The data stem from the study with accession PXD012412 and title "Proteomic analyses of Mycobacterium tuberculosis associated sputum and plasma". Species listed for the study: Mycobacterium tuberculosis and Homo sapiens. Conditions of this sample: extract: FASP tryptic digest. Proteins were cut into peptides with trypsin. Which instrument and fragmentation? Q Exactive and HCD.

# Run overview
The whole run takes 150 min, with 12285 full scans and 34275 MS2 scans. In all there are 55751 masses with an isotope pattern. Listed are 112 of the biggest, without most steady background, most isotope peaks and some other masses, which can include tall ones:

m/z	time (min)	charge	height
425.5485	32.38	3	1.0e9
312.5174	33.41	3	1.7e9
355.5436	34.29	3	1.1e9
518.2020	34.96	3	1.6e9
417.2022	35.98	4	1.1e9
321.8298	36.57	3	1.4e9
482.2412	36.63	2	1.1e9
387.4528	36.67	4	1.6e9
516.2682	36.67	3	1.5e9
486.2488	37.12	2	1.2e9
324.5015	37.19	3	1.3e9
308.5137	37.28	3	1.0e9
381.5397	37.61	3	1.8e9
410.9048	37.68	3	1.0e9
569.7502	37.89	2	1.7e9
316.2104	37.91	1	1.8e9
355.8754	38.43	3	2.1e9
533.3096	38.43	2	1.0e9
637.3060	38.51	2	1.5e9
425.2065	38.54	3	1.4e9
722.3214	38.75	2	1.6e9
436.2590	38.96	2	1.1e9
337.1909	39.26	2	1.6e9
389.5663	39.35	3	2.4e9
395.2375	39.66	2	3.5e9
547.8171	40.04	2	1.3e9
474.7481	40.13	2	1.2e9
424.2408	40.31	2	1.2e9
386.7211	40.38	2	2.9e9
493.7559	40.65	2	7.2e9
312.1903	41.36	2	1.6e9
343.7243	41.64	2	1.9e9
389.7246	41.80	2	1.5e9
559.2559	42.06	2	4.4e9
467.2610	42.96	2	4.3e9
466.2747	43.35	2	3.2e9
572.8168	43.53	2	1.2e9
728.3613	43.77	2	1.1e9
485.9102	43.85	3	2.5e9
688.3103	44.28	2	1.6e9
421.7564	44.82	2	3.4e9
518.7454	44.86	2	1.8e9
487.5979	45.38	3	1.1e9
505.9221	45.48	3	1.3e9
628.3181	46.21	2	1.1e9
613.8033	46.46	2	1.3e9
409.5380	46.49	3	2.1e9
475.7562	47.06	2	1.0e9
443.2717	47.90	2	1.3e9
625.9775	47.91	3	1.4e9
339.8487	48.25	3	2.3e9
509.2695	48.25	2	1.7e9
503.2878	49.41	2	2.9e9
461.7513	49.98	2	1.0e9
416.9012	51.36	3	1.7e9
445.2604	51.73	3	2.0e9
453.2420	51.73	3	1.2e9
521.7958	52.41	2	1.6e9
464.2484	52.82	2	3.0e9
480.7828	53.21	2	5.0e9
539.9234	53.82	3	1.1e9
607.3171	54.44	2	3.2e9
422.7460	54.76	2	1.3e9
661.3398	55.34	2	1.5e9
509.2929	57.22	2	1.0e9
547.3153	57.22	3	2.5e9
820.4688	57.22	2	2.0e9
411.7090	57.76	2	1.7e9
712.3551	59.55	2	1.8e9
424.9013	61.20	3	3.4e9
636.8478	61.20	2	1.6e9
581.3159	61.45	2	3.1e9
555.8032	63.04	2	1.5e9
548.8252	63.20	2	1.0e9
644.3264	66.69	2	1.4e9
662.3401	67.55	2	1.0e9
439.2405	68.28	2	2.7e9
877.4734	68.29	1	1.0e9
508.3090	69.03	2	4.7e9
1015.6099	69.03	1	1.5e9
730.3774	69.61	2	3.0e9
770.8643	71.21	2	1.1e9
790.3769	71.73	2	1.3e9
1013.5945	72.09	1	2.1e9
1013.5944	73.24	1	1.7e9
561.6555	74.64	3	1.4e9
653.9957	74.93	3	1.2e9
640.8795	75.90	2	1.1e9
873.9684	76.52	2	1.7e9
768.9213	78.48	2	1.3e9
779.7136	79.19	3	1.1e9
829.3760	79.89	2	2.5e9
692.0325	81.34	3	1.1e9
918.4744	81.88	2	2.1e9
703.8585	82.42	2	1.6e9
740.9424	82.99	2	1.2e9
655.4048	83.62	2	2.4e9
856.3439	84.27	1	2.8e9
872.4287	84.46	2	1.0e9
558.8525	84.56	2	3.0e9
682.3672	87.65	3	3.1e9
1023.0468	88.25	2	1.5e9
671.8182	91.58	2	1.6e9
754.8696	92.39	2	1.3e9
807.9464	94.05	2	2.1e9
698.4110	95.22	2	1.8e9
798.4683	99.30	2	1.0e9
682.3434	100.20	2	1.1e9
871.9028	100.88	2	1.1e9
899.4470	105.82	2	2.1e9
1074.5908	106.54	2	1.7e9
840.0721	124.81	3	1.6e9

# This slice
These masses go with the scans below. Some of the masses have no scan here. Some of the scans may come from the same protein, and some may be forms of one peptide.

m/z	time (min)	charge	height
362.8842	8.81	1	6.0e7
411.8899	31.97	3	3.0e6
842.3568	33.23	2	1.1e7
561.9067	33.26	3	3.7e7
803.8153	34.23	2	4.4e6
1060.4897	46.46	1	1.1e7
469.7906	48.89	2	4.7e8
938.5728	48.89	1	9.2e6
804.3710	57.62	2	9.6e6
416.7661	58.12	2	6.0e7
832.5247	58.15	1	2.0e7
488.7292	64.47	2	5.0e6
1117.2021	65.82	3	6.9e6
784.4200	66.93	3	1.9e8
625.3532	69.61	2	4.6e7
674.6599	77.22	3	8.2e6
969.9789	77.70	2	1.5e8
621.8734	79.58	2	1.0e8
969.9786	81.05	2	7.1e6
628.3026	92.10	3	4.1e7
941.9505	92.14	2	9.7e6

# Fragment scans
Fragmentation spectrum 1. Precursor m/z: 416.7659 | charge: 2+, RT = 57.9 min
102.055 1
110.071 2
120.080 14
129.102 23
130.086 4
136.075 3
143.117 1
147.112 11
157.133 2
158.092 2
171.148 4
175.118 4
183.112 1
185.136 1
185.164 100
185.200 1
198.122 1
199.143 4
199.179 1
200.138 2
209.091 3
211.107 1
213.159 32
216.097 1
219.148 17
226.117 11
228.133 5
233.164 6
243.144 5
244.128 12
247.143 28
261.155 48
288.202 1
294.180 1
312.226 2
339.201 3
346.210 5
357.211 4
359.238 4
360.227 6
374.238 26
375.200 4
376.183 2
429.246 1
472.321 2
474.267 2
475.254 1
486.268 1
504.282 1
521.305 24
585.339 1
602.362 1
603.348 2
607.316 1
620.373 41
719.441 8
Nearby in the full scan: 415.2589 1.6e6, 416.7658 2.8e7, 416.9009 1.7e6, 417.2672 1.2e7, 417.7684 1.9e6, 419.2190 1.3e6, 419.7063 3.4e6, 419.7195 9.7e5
Peptide candidates:
1) VIVFLNK	98%
Protein: Vomeronasal type-1 receptor 5 (VN1R5, Q7Z5H4)
Matched peaks:
147.112 y1
261.155 y2
374.238 y3
521.305 y4
620.373 y5
213.159 b2
312.226 b3
129.102 y1-H2O
130.086 y1-NH3
243.144 y2-H2O
244.128 y2-NH3
357.211 y3-NH3
504.282 y4-NH3
603.348 y5-NH3
185.164 a2
200.138 internal LN-CO
219.148 internal VF-CO
228.133 internal LN
247.143 internal VF
360.227 internal IVF
375.200 internal FLN
474.267 internal VFLN
120.080 imm F

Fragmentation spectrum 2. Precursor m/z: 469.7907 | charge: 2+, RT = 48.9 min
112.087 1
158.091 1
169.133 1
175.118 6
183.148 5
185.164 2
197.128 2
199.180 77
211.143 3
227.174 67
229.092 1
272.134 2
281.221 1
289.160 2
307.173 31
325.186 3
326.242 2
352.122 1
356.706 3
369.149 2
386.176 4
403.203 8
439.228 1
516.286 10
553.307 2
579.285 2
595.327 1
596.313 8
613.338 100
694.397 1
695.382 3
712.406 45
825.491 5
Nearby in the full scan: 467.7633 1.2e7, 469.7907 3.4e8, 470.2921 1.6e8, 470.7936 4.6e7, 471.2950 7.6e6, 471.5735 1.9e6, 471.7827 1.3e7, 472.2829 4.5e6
Peptide candidates:
1) IIVPLNNR	99%
Protein: Immunoglobulin J chain (JCHAIN, P01591)
Matched peaks:
175.118 y1
289.160 y2
403.203 y3
516.286 y4
613.338 y5
307.173 y5^2
712.406 y6
356.706 y6^2
825.491 y7
227.174 b2
326.242 b3
158.091 y1-NH3
272.134 y2-NH3
386.176 y3-NH3
596.313 y5-NH3
695.382 y6-NH3
199.180 a2
169.133 internal VP-CO
183.148 internal PL-CO
197.128 internal VP
211.143 internal PL
229.092 internal NN
325.186 internal PLN
439.228 internal PLNN
112.087 imm R-NH3

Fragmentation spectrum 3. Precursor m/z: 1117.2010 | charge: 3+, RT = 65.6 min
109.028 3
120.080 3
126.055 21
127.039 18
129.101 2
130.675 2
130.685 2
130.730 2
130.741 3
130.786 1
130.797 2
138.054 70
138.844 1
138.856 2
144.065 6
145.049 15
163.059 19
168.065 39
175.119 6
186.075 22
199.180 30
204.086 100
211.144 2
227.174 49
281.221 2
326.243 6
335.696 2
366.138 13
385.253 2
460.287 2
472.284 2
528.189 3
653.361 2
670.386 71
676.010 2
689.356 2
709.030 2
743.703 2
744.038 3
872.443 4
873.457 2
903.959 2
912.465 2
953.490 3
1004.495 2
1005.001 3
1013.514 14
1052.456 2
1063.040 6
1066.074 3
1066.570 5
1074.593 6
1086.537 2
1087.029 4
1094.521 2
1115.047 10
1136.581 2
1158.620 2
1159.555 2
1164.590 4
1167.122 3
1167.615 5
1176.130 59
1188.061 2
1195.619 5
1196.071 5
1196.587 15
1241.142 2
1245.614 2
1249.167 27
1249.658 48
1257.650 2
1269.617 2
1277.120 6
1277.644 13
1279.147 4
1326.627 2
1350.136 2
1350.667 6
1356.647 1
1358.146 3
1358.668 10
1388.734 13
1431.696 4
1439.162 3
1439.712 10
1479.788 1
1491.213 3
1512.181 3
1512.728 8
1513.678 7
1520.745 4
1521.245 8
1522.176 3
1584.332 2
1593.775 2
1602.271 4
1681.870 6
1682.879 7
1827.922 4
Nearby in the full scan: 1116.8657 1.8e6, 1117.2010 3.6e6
Peptide candidates:
1) IIVPLNNREN[Glycan:HexNAc2Hex4Fuc1]ISDPTSPLR as its M+1 isotope	90%
Protein: Immunoglobulin J chain (JCHAIN, P01591)
Matched peaks:
175.119 y1
385.253 y3
472.284 y4
670.386 y6
335.696 y6^2
872.443 y8
227.174 b2
326.243 b3
653.361 y6-NH3
873.457 b16-H2O^2
199.180 a2
138.054 HexNAc fragment oxonium
144.065 HexNAc fragment oxonium
168.065 HexNAc-2H2O oxonium
186.075 HexNAc-H2O oxonium
204.086 HexNAc oxonium
366.138 HexHexNAc oxonium
528.189 Hex2HexNAc oxonium
1074.593 Y0^2
1176.130 Y1^2
1439.712 Y4^2
1520.745 Y5^2
211.144 internal PL
1521.245 Y5^2 13C

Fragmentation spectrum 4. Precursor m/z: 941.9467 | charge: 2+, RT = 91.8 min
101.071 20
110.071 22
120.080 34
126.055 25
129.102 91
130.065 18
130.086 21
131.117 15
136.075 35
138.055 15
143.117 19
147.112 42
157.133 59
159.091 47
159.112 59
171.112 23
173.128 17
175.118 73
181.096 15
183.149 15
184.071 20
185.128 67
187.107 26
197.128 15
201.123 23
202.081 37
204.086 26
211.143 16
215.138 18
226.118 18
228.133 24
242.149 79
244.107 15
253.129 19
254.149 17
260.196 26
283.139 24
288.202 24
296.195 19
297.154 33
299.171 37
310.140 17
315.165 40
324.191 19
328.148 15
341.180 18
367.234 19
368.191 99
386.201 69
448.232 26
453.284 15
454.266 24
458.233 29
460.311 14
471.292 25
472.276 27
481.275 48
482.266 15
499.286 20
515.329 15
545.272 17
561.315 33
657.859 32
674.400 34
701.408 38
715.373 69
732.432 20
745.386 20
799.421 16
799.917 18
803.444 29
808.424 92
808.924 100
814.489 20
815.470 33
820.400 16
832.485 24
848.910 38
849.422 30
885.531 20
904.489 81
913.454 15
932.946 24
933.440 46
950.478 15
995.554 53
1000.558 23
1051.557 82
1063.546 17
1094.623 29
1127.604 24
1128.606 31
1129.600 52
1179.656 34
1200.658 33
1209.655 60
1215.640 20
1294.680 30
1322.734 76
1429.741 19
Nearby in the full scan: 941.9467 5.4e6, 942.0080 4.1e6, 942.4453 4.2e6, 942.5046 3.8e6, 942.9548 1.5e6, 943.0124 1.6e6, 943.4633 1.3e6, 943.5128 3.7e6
Peptide candidates:
1) WGTDEDKFTEILC[Carbamidomethyl]LR	99%
Protein: Annexin A3 (ANXA3, P12429)
Matched peaks:
175.118 y1
288.202 y2
448.232 y3
561.315 y4
674.400 y5
803.444 y6
904.489 y7
1051.557 y8
1179.656 y9
1294.680 y10
820.400 y13^2
848.910 y14^2
244.107 b2
932.946 prec-H2O^2
933.440 prec-NH3^2
120.080 imm F
159.091 imm W

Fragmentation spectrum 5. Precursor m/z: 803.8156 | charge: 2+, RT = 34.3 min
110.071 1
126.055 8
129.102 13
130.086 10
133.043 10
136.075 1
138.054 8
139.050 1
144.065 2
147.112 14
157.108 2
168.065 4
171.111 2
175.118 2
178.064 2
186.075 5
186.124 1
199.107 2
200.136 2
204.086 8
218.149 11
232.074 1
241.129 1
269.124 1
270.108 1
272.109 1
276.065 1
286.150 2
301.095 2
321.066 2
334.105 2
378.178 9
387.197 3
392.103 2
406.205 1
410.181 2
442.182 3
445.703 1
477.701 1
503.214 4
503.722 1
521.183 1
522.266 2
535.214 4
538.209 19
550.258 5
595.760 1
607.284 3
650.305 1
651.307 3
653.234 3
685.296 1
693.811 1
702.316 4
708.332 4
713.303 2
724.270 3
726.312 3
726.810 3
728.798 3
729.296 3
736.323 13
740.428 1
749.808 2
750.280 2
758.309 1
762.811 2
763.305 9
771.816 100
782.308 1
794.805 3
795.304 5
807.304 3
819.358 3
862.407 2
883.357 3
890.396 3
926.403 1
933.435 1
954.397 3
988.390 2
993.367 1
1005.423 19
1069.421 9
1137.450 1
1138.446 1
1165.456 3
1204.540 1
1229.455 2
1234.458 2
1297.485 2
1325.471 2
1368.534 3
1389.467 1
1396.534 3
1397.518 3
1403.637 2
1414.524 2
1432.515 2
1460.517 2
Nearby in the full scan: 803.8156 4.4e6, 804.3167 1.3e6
Peptide candidates:
1) RETYGEM[Oxidation]ADC[Carbamidomethyl]C[Carbamidomethyl]AK	99%
Protein: Albumin (ALB, P02768)
Matched peaks:
147.112 y1
218.149 y2
378.178 y3
538.209 y4
653.234 y5
724.270 y6
286.150 b2
387.197 b3
550.258 b4
607.284 b5
736.323 b6
883.357 b7
442.182 b7^2
954.397 b8
477.701 b8^2
1069.421 b9
535.214 b9^2
1229.455 b10
1460.517 b12
129.102 y1-H2O
130.086 y1-NH3
200.136 y2-H2O
521.183 y4-NH3
807.304 y7-CH4SO
993.367 y9-CH4SO
1432.515 y12-H2O
269.124 b2-NH3
819.358 b7-CH4SO
890.396 b8-CH4SO
1005.423 b9-CH4SO
1165.456 b10-CH4SO
522.266 a4
708.332 a6
926.403 a8
771.816 prec-CH4SO^2
794.805 prec-H2O^2
795.304 prec-NH3^2
334.105 internal GEM[Oxidation]
392.103 internal C[Carbamidomethyl]C[Carbamidomethyl]A
133.043 imm C(cam)
136.075 imm Y

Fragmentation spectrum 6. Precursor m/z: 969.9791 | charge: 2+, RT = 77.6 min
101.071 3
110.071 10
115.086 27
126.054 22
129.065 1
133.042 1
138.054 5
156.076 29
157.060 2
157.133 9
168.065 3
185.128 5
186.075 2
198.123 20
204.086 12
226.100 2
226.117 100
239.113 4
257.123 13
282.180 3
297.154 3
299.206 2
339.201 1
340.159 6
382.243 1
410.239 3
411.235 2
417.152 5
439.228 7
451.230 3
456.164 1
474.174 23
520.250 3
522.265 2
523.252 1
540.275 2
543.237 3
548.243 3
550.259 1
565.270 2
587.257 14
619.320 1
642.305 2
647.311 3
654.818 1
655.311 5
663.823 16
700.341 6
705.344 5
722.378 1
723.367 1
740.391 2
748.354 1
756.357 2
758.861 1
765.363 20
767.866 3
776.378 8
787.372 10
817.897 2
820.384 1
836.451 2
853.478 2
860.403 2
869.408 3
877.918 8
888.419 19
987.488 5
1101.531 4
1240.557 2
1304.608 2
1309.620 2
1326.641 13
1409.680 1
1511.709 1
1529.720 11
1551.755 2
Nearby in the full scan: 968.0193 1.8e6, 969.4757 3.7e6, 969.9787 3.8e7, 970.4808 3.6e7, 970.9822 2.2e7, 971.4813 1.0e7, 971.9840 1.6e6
Peptide candidates:
1) ALPQPQN[HexNAc]VTSLLGC[Carbamidomethyl]TH	85%
Protein: Hemopexin (HPX, P02790)
Matched peaks:
156.076 y1
257.123 y2
417.152 y3
474.174 y4
587.257 y5
700.341 y6
787.372 y7
888.419 y8
987.488 y9
1304.608 y10
1529.720 y12
765.363 y12^2
877.918 y14^2
185.128 b2
282.180 b3
410.239 b4
239.113 y2-H2O
456.164 y4-H2O
1511.709 y12-H2O
756.357 y12-H2O^2
820.384 y13-H2O^2
869.408 y14-NH3^2
157.133 a2
382.243 a4
339.201 internal LPQ
451.230 internal PQPQ
543.237 internal PQN[HexNAc]
642.305 internal PQN[HexNAc]V
101.071 imm Q
110.071 imm H
133.042 imm C(cam)

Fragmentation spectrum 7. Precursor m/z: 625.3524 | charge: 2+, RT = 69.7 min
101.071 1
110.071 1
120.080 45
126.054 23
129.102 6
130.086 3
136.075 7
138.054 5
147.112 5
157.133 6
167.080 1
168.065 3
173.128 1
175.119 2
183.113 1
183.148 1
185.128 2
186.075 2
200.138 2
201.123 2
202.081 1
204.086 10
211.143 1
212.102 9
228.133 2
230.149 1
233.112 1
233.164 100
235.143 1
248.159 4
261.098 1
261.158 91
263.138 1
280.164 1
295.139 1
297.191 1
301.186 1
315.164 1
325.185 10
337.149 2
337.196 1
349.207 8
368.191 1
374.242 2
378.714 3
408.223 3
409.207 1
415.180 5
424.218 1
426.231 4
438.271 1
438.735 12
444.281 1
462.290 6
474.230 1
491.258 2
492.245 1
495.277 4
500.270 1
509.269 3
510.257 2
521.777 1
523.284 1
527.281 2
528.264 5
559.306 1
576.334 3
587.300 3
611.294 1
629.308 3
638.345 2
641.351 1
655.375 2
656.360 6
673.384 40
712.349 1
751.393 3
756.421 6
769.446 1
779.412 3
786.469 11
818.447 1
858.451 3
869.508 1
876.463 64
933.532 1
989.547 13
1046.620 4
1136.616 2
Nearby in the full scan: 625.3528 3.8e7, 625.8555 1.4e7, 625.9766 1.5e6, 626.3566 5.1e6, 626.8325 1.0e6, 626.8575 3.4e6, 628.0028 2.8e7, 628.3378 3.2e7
Peptide candidates:
1) LFIPN[HexNAc]ITTK	75%
Protein: Cell adhesion molecule CEACAM8 (CEACAM8, P31997), if the peptide is right
Matched peaks:
147.112 y1
248.159 y2
349.207 y3
462.290 y4
779.412 y5
876.463 y6
438.735 y6^2
989.547 y7
495.277 y7^2
1136.616 y8
261.158 b2
374.242 b3
129.102 y1-H2O
130.086 y1-NH3
230.149 y2-H2O
444.281 y4-H2O
858.451 y6-H2O
233.164 a2
183.148 internal IP-CO
211.143 internal IP
415.180 internal PN[HexNAc]
528.264 internal IPN[HexNAc]
629.308 internal PN[HexNAc]IT
641.351 internal IPN[HexNAc]I
120.080 imm F

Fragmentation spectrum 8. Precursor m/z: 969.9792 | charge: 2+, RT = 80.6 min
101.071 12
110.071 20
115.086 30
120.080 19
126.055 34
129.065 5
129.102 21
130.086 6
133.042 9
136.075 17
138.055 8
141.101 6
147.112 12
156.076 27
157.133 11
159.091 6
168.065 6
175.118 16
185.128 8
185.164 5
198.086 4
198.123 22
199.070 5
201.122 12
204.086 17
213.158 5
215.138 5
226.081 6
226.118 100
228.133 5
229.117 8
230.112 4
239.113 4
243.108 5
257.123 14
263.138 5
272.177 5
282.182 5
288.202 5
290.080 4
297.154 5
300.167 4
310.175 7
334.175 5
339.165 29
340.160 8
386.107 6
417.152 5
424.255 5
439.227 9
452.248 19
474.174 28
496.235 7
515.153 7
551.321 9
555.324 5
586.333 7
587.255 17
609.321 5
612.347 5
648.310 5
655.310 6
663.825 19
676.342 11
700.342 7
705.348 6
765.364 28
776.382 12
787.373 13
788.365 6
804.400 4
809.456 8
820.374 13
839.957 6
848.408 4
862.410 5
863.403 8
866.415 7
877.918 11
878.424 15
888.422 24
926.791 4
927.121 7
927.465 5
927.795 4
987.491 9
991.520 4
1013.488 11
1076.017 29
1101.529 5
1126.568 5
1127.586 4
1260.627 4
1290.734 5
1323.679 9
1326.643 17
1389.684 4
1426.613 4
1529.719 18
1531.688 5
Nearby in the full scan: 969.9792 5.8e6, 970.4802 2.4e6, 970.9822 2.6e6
Peptide candidates:
1) ALPQPQN[HexNAc]VTSLLGC[Carbamidomethyl]TH	40%
Protein: Hemopexin (HPX, P02790), if the peptide is right
Matched peaks:
156.076 y1
257.123 y2
417.152 y3
474.174 y4
587.255 y5
700.342 y6
787.373 y7
888.422 y8
987.491 y9
1529.719 y12
765.364 y12^2
877.918 y14^2
185.128 b2
282.182 b3
239.113 y2-H2O
157.133 a2
101.071 imm Q
110.071 imm H
133.042 imm C(cam)
878.424 y14^2 13C

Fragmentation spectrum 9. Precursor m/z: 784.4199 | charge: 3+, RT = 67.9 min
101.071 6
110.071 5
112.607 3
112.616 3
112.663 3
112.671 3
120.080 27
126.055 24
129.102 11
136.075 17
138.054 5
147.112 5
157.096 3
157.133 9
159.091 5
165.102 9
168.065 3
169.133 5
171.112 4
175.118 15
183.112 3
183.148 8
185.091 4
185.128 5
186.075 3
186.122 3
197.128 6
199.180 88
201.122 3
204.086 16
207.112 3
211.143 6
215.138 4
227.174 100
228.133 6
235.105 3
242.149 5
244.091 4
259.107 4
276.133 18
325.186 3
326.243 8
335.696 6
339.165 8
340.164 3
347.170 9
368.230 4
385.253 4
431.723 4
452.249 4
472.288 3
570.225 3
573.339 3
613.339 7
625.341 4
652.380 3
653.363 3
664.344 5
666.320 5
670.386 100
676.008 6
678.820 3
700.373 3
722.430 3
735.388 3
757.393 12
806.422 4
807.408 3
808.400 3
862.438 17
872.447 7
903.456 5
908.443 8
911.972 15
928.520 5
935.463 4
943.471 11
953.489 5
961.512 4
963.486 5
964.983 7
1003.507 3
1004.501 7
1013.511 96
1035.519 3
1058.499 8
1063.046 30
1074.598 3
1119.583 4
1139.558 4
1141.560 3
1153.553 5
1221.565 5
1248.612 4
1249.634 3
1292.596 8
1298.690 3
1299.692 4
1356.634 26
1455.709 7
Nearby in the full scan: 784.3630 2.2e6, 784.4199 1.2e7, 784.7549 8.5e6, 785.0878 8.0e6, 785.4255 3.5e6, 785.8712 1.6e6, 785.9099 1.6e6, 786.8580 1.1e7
Peptide candidates:
1) IIVPLN[HexNAc]NRENISDPTSPLR	30%
2) IIVPLNN[HexNAc]RENISDPTSPLR	30%
3) IIVPLNNREN[HexNAc]ISDPTSPLR	25%
The site of the modification is ambiguous.
Protein: Immunoglobulin J chain (JCHAIN, P01591)
Matched peaks for the leading candidate:
175.118 y1
385.253 y3
472.288 y4
573.339 y5
670.386 y6
335.696 y6^2
872.447 y8
908.443 y14^2
964.983 y15^2
1013.511 y16^2
676.008 y16^3
1063.046 y17^2
1119.583 y18^2
227.174 b2
326.243 b3
368.230 y3-NH3
228.133 y4-NH3^2
652.380 y6-H2O
653.363 y6-NH3
1004.501 y16-H2O^2
199.180 a2
157.096 internal SP-CO
169.133 internal VP-CO
183.112 internal IS-H2O
183.148 internal PL-CO
185.091 internal SP
197.128 internal VP
201.122 internal IS
211.143 internal PL
244.091 internal EN

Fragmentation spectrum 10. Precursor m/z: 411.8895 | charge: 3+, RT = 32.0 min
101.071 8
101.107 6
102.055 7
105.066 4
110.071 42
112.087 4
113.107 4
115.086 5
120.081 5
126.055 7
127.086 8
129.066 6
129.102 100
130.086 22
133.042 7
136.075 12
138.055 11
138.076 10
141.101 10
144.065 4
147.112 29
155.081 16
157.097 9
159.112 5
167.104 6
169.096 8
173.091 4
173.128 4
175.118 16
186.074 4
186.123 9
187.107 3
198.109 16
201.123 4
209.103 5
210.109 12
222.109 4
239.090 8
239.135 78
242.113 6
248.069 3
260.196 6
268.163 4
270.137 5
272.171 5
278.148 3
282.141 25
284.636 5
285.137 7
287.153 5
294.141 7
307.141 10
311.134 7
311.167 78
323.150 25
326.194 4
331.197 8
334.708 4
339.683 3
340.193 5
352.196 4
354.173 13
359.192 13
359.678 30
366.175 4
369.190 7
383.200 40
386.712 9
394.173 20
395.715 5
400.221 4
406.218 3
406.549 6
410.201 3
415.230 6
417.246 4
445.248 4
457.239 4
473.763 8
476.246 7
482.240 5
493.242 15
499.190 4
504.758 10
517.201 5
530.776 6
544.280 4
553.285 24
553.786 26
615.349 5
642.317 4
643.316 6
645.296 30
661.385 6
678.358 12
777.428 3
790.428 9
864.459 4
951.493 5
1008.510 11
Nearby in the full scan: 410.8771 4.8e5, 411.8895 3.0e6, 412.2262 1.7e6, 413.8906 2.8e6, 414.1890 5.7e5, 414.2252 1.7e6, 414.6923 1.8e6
Peptide candidates:
1) KPGSSVK[Carbamidomethyl]VSC[Carbamidomethyl]K	90%
Protein: Immunoglobulin heavy variable 1-69 (IGHV1-69, P01742) (or a close relative)
Matched peaks:
147.112 y1
307.141 y2
394.173 y3
493.242 y4
678.358 y5
339.683 y5^2
777.428 y6
864.459 y7
951.493 y8
476.246 y8^2
1008.510 y9
504.758 y9^2
553.285 y10^2
369.190 y10^3
457.239 b5
544.280 b10^2
129.102 y1-H2O
130.086 y1-NH3
352.196 b4-H2O
101.107 a1
406.218 prec-NH3^3
133.042 imm C(cam)
553.786 y10^2 13C

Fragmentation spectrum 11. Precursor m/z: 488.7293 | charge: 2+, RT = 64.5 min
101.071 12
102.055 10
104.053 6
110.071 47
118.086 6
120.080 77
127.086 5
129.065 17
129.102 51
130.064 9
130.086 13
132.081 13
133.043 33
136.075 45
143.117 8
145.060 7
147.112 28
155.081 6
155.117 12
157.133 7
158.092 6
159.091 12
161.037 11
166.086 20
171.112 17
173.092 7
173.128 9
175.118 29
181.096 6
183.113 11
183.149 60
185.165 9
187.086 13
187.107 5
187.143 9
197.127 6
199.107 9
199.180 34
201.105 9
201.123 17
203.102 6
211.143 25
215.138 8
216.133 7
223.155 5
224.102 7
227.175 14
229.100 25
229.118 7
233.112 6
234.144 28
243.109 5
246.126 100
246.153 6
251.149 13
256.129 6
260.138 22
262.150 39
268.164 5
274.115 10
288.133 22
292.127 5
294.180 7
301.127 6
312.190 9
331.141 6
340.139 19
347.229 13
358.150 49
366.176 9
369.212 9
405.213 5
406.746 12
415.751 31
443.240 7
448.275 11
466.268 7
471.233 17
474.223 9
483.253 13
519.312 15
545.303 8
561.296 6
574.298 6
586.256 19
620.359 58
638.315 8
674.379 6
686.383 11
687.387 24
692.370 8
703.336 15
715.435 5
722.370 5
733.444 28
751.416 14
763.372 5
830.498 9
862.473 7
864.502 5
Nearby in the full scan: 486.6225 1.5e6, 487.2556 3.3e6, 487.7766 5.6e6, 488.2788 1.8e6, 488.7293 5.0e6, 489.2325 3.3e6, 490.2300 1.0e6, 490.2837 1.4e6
Peptide candidates:
1) C[Carbamidomethyl]LGYHLDV	60%
Protein: Complement component C9 (C9, P02748), if the peptide is right
Matched peaks:
118.086 y1
233.112 y2
483.253 y4
703.336 y6
331.141 b3
133.043 a1
246.126 a2
110.071 imm H
136.075 imm Y

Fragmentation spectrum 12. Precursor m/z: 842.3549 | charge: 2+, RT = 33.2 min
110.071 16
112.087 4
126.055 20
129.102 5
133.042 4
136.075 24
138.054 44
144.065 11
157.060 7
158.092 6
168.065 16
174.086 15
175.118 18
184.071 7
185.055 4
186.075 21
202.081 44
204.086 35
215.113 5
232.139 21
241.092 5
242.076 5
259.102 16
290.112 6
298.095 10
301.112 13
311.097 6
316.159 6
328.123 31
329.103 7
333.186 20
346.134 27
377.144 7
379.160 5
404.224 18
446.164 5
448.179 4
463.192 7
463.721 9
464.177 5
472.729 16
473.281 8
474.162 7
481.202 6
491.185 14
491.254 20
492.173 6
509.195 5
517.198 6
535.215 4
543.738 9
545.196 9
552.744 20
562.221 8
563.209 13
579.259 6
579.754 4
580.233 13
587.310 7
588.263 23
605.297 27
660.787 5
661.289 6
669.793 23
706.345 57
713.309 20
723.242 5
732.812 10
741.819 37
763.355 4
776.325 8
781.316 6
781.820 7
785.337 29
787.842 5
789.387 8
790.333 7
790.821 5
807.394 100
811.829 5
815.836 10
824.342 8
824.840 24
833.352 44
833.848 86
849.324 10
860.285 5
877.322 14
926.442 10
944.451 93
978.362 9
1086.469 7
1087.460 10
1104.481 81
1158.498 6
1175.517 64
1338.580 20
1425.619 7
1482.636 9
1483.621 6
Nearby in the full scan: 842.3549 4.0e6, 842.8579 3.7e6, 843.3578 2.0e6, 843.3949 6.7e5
Peptide candidates:
1) NSGSYAC[Carbamidomethyl]HTTNSATGR	99%
Protein: Cell adhesion molecule CEACAM8 (CEACAM8, P31997)
Matched peaks:
175.118 y1
232.139 y2
333.186 y3
404.224 y4
491.254 y5
605.297 y6
706.345 y7
807.394 y8
944.451 y9
472.729 y9^2
1104.481 y10
552.744 y10^2
1175.517 y11
588.263 y11^2
1338.580 y12
669.793 y12^2
1425.619 y13
713.309 y13^2
1482.636 y14
741.819 y14^2
785.337 y15^2
202.081 b2
259.102 b3
346.134 b4
509.195 b5
580.233 b6
877.322 b8
978.362 b9
158.092 y1-NH3
215.113 y2-NH3
316.159 y3-NH3
789.387 y8-H2O
926.442 y9-H2O
463.721 y9-H2O^2
1086.469 y10-H2O
1087.460 y10-NH3
543.738 y10-H2O^2
1158.498 y11-NH3
579.259 y11-H2O^2
579.754 y11-NH3^2
660.787 y12-H2O^2
732.812 y14-H2O^2
776.325 y15-H2O^2
184.071 b2-H2O
185.055 b2-NH3
241.092 b3-H2O
242.076 b3-NH3
328.123 b4-H2O
491.185 b5-H2O
492.173 b5-NH3
562.221 b6-H2O
563.209 b6-NH3
723.242 b7-NH3
174.086 a2
481.202 a5
849.324 a8
833.352 prec-H2O^2
833.848 prec-NH3^2
298.095 internal C[Carbamidomethyl]H
379.160 internal GSYA
110.071 imm H
112.087 imm R-NH3
133.042 imm C(cam)
136.075 imm Y
661.289 y12-H2O^2 13C

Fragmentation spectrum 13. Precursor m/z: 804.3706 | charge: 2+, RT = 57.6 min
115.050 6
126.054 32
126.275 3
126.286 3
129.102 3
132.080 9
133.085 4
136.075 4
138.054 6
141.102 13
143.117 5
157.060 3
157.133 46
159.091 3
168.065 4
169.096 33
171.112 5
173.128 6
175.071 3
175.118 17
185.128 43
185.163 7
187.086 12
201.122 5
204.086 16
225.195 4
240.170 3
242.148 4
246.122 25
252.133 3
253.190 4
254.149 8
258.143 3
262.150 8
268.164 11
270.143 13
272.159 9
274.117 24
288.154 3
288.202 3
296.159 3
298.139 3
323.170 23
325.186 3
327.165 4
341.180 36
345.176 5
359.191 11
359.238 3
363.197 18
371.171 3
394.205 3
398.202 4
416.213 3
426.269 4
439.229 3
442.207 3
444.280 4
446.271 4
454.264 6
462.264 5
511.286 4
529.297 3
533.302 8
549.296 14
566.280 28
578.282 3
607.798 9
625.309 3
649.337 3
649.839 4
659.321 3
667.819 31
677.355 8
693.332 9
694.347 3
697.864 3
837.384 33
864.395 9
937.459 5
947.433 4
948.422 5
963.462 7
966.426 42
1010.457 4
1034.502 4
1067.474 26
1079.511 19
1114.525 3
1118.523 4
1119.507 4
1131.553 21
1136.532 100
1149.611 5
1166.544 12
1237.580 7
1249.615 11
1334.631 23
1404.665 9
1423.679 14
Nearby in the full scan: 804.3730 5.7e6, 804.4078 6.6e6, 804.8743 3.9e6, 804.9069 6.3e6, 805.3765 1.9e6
Peptide candidates:
1) SWPAVGN[HexNAc]C[Carbamidomethyl]SSALR	90%
Protein: Hemopexin (HPX, P02790)
Matched peaks:
175.118 y1
288.202 y2
359.238 y3
446.271 y4
533.302 y5
693.332 y6
1010.457 y7
1067.474 y8
1166.544 y9
1237.580 y10
1334.631 y11
667.819 y11^2
274.117 b2
371.171 b3
442.207 b4
246.122 a2
159.091 imm W

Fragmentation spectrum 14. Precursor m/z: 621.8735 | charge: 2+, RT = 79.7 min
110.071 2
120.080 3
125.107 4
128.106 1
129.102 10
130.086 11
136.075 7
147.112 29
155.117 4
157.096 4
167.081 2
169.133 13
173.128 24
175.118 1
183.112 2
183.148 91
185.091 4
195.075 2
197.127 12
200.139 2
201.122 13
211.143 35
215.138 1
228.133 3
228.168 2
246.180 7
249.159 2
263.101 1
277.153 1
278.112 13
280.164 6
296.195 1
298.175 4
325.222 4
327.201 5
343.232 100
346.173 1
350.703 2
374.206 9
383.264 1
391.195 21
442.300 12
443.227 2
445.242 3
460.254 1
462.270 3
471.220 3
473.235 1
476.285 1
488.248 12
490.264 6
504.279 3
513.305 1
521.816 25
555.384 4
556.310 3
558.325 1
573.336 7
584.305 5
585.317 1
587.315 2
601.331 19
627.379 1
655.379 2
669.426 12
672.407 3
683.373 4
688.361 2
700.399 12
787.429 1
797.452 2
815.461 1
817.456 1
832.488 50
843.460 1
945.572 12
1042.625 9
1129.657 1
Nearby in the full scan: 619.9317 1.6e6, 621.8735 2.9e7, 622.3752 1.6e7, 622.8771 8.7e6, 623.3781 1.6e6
Peptide candidates:
1) LSPIYNLVPVK	99%
Protein: Complement component C9 (C9, P02748)
Matched peaks:
147.112 y1
246.180 y2
343.232 y3
442.300 y4
555.384 y5
669.426 y6
832.488 y7
945.572 y8
1042.625 y9
521.816 y9^2
1129.657 y10
201.122 b2
298.175 b3
688.361 b6
129.102 y1-H2O
130.086 y1-NH3
228.168 y2-H2O
325.222 y3-H2O
815.461 y7-NH3
513.305 y9-NH3^2
183.112 b2-H2O
280.164 b3-H2O
556.310 b5-H2O
173.128 a2
157.096 internal SP-CO
167.081 internal SP-H2O
169.133 internal VP-CO
183.148 internal PI-CO
185.091 internal SP
197.127 internal VP
200.139 internal NL-CO
211.143 internal PI
228.133 internal NL
249.159 internal IY-CO
277.153 internal IY
278.112 internal YN
296.195 internal VPV
327.201 internal NLV
374.206 internal PIY
391.195 internal IYN
488.248 internal PIYN
490.264 internal YNLV
504.279 internal IYNL
601.331 internal PIYNL
700.399 internal PIYNLV
136.075 imm Y

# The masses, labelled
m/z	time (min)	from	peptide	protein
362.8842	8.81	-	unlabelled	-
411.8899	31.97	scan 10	KPGSSVK[Carbamidomethyl]VSC[Carbamidomethyl]K	IGHV1-69 (or a close relative)
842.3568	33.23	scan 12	NSGSYAC[Carbamidomethyl]HTTNSATGR	CEACAM8
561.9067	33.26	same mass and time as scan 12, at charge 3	NSGSYAC[Carbamidomethyl]HTTNSATGR	CEACAM8
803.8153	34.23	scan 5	RETYGEM[Oxidation]ADC[Carbamidomethyl]C[Carbamidomethyl]AK	ALB
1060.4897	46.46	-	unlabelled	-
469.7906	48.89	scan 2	IIVPLNNR	JCHAIN
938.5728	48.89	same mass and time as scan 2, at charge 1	IIVPLNNR	JCHAIN
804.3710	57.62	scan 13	SWPAVGN[HexNAc]C[Carbamidomethyl]SSALR	HPX
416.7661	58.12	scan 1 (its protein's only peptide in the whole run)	VIVFLNK	VN1R5 (rests on one peptide)
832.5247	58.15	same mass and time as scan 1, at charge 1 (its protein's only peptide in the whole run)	VIVFLNK	VN1R5 (rests on one peptide)
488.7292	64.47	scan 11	C[Carbamidomethyl]LGYHLDV (uncertain)	C9, if the peptide is right
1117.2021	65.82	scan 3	IIVPLNNREN[Glycan:HexNAc2Hex4Fuc1]ISDPTSPLR as its M+1 isotope	JCHAIN
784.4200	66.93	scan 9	IIVPLN[HexNAc]NRENISDPTSPLR (site uncertain)	JCHAIN
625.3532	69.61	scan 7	LFIPN[HexNAc]ITTK (uncertain)	CEACAM8, if the peptide is right
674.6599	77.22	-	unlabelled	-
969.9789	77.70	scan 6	ALPQPQN[HexNAc]VTSLLGC[Carbamidomethyl]TH	HPX
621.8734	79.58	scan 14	LSPIYNLVPVK	C9
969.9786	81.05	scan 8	ALPQPQN[HexNAc]VTSLLGC[Carbamidomethyl]TH (only a guess)	HPX, if the peptide is right
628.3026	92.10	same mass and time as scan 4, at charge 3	WGTDEDKFTEILC[Carbamidomethyl]LR	ANXA3
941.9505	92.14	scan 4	WGTDEDKFTEILC[Carbamidomethyl]LR	ANXA3

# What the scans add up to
- Scans 2, 3 and 9: 2 peptides of Immunoglobulin J chain (JCHAIN, P01591). These scans cover residues 62-80 of its 159 residues.
- Scans 6 and 13: 2 peptides of Hemopexin (HPX, P02790). These scans cover residues 181-193 and 447-462 of its 462 residues. Scan 8 may belong here too.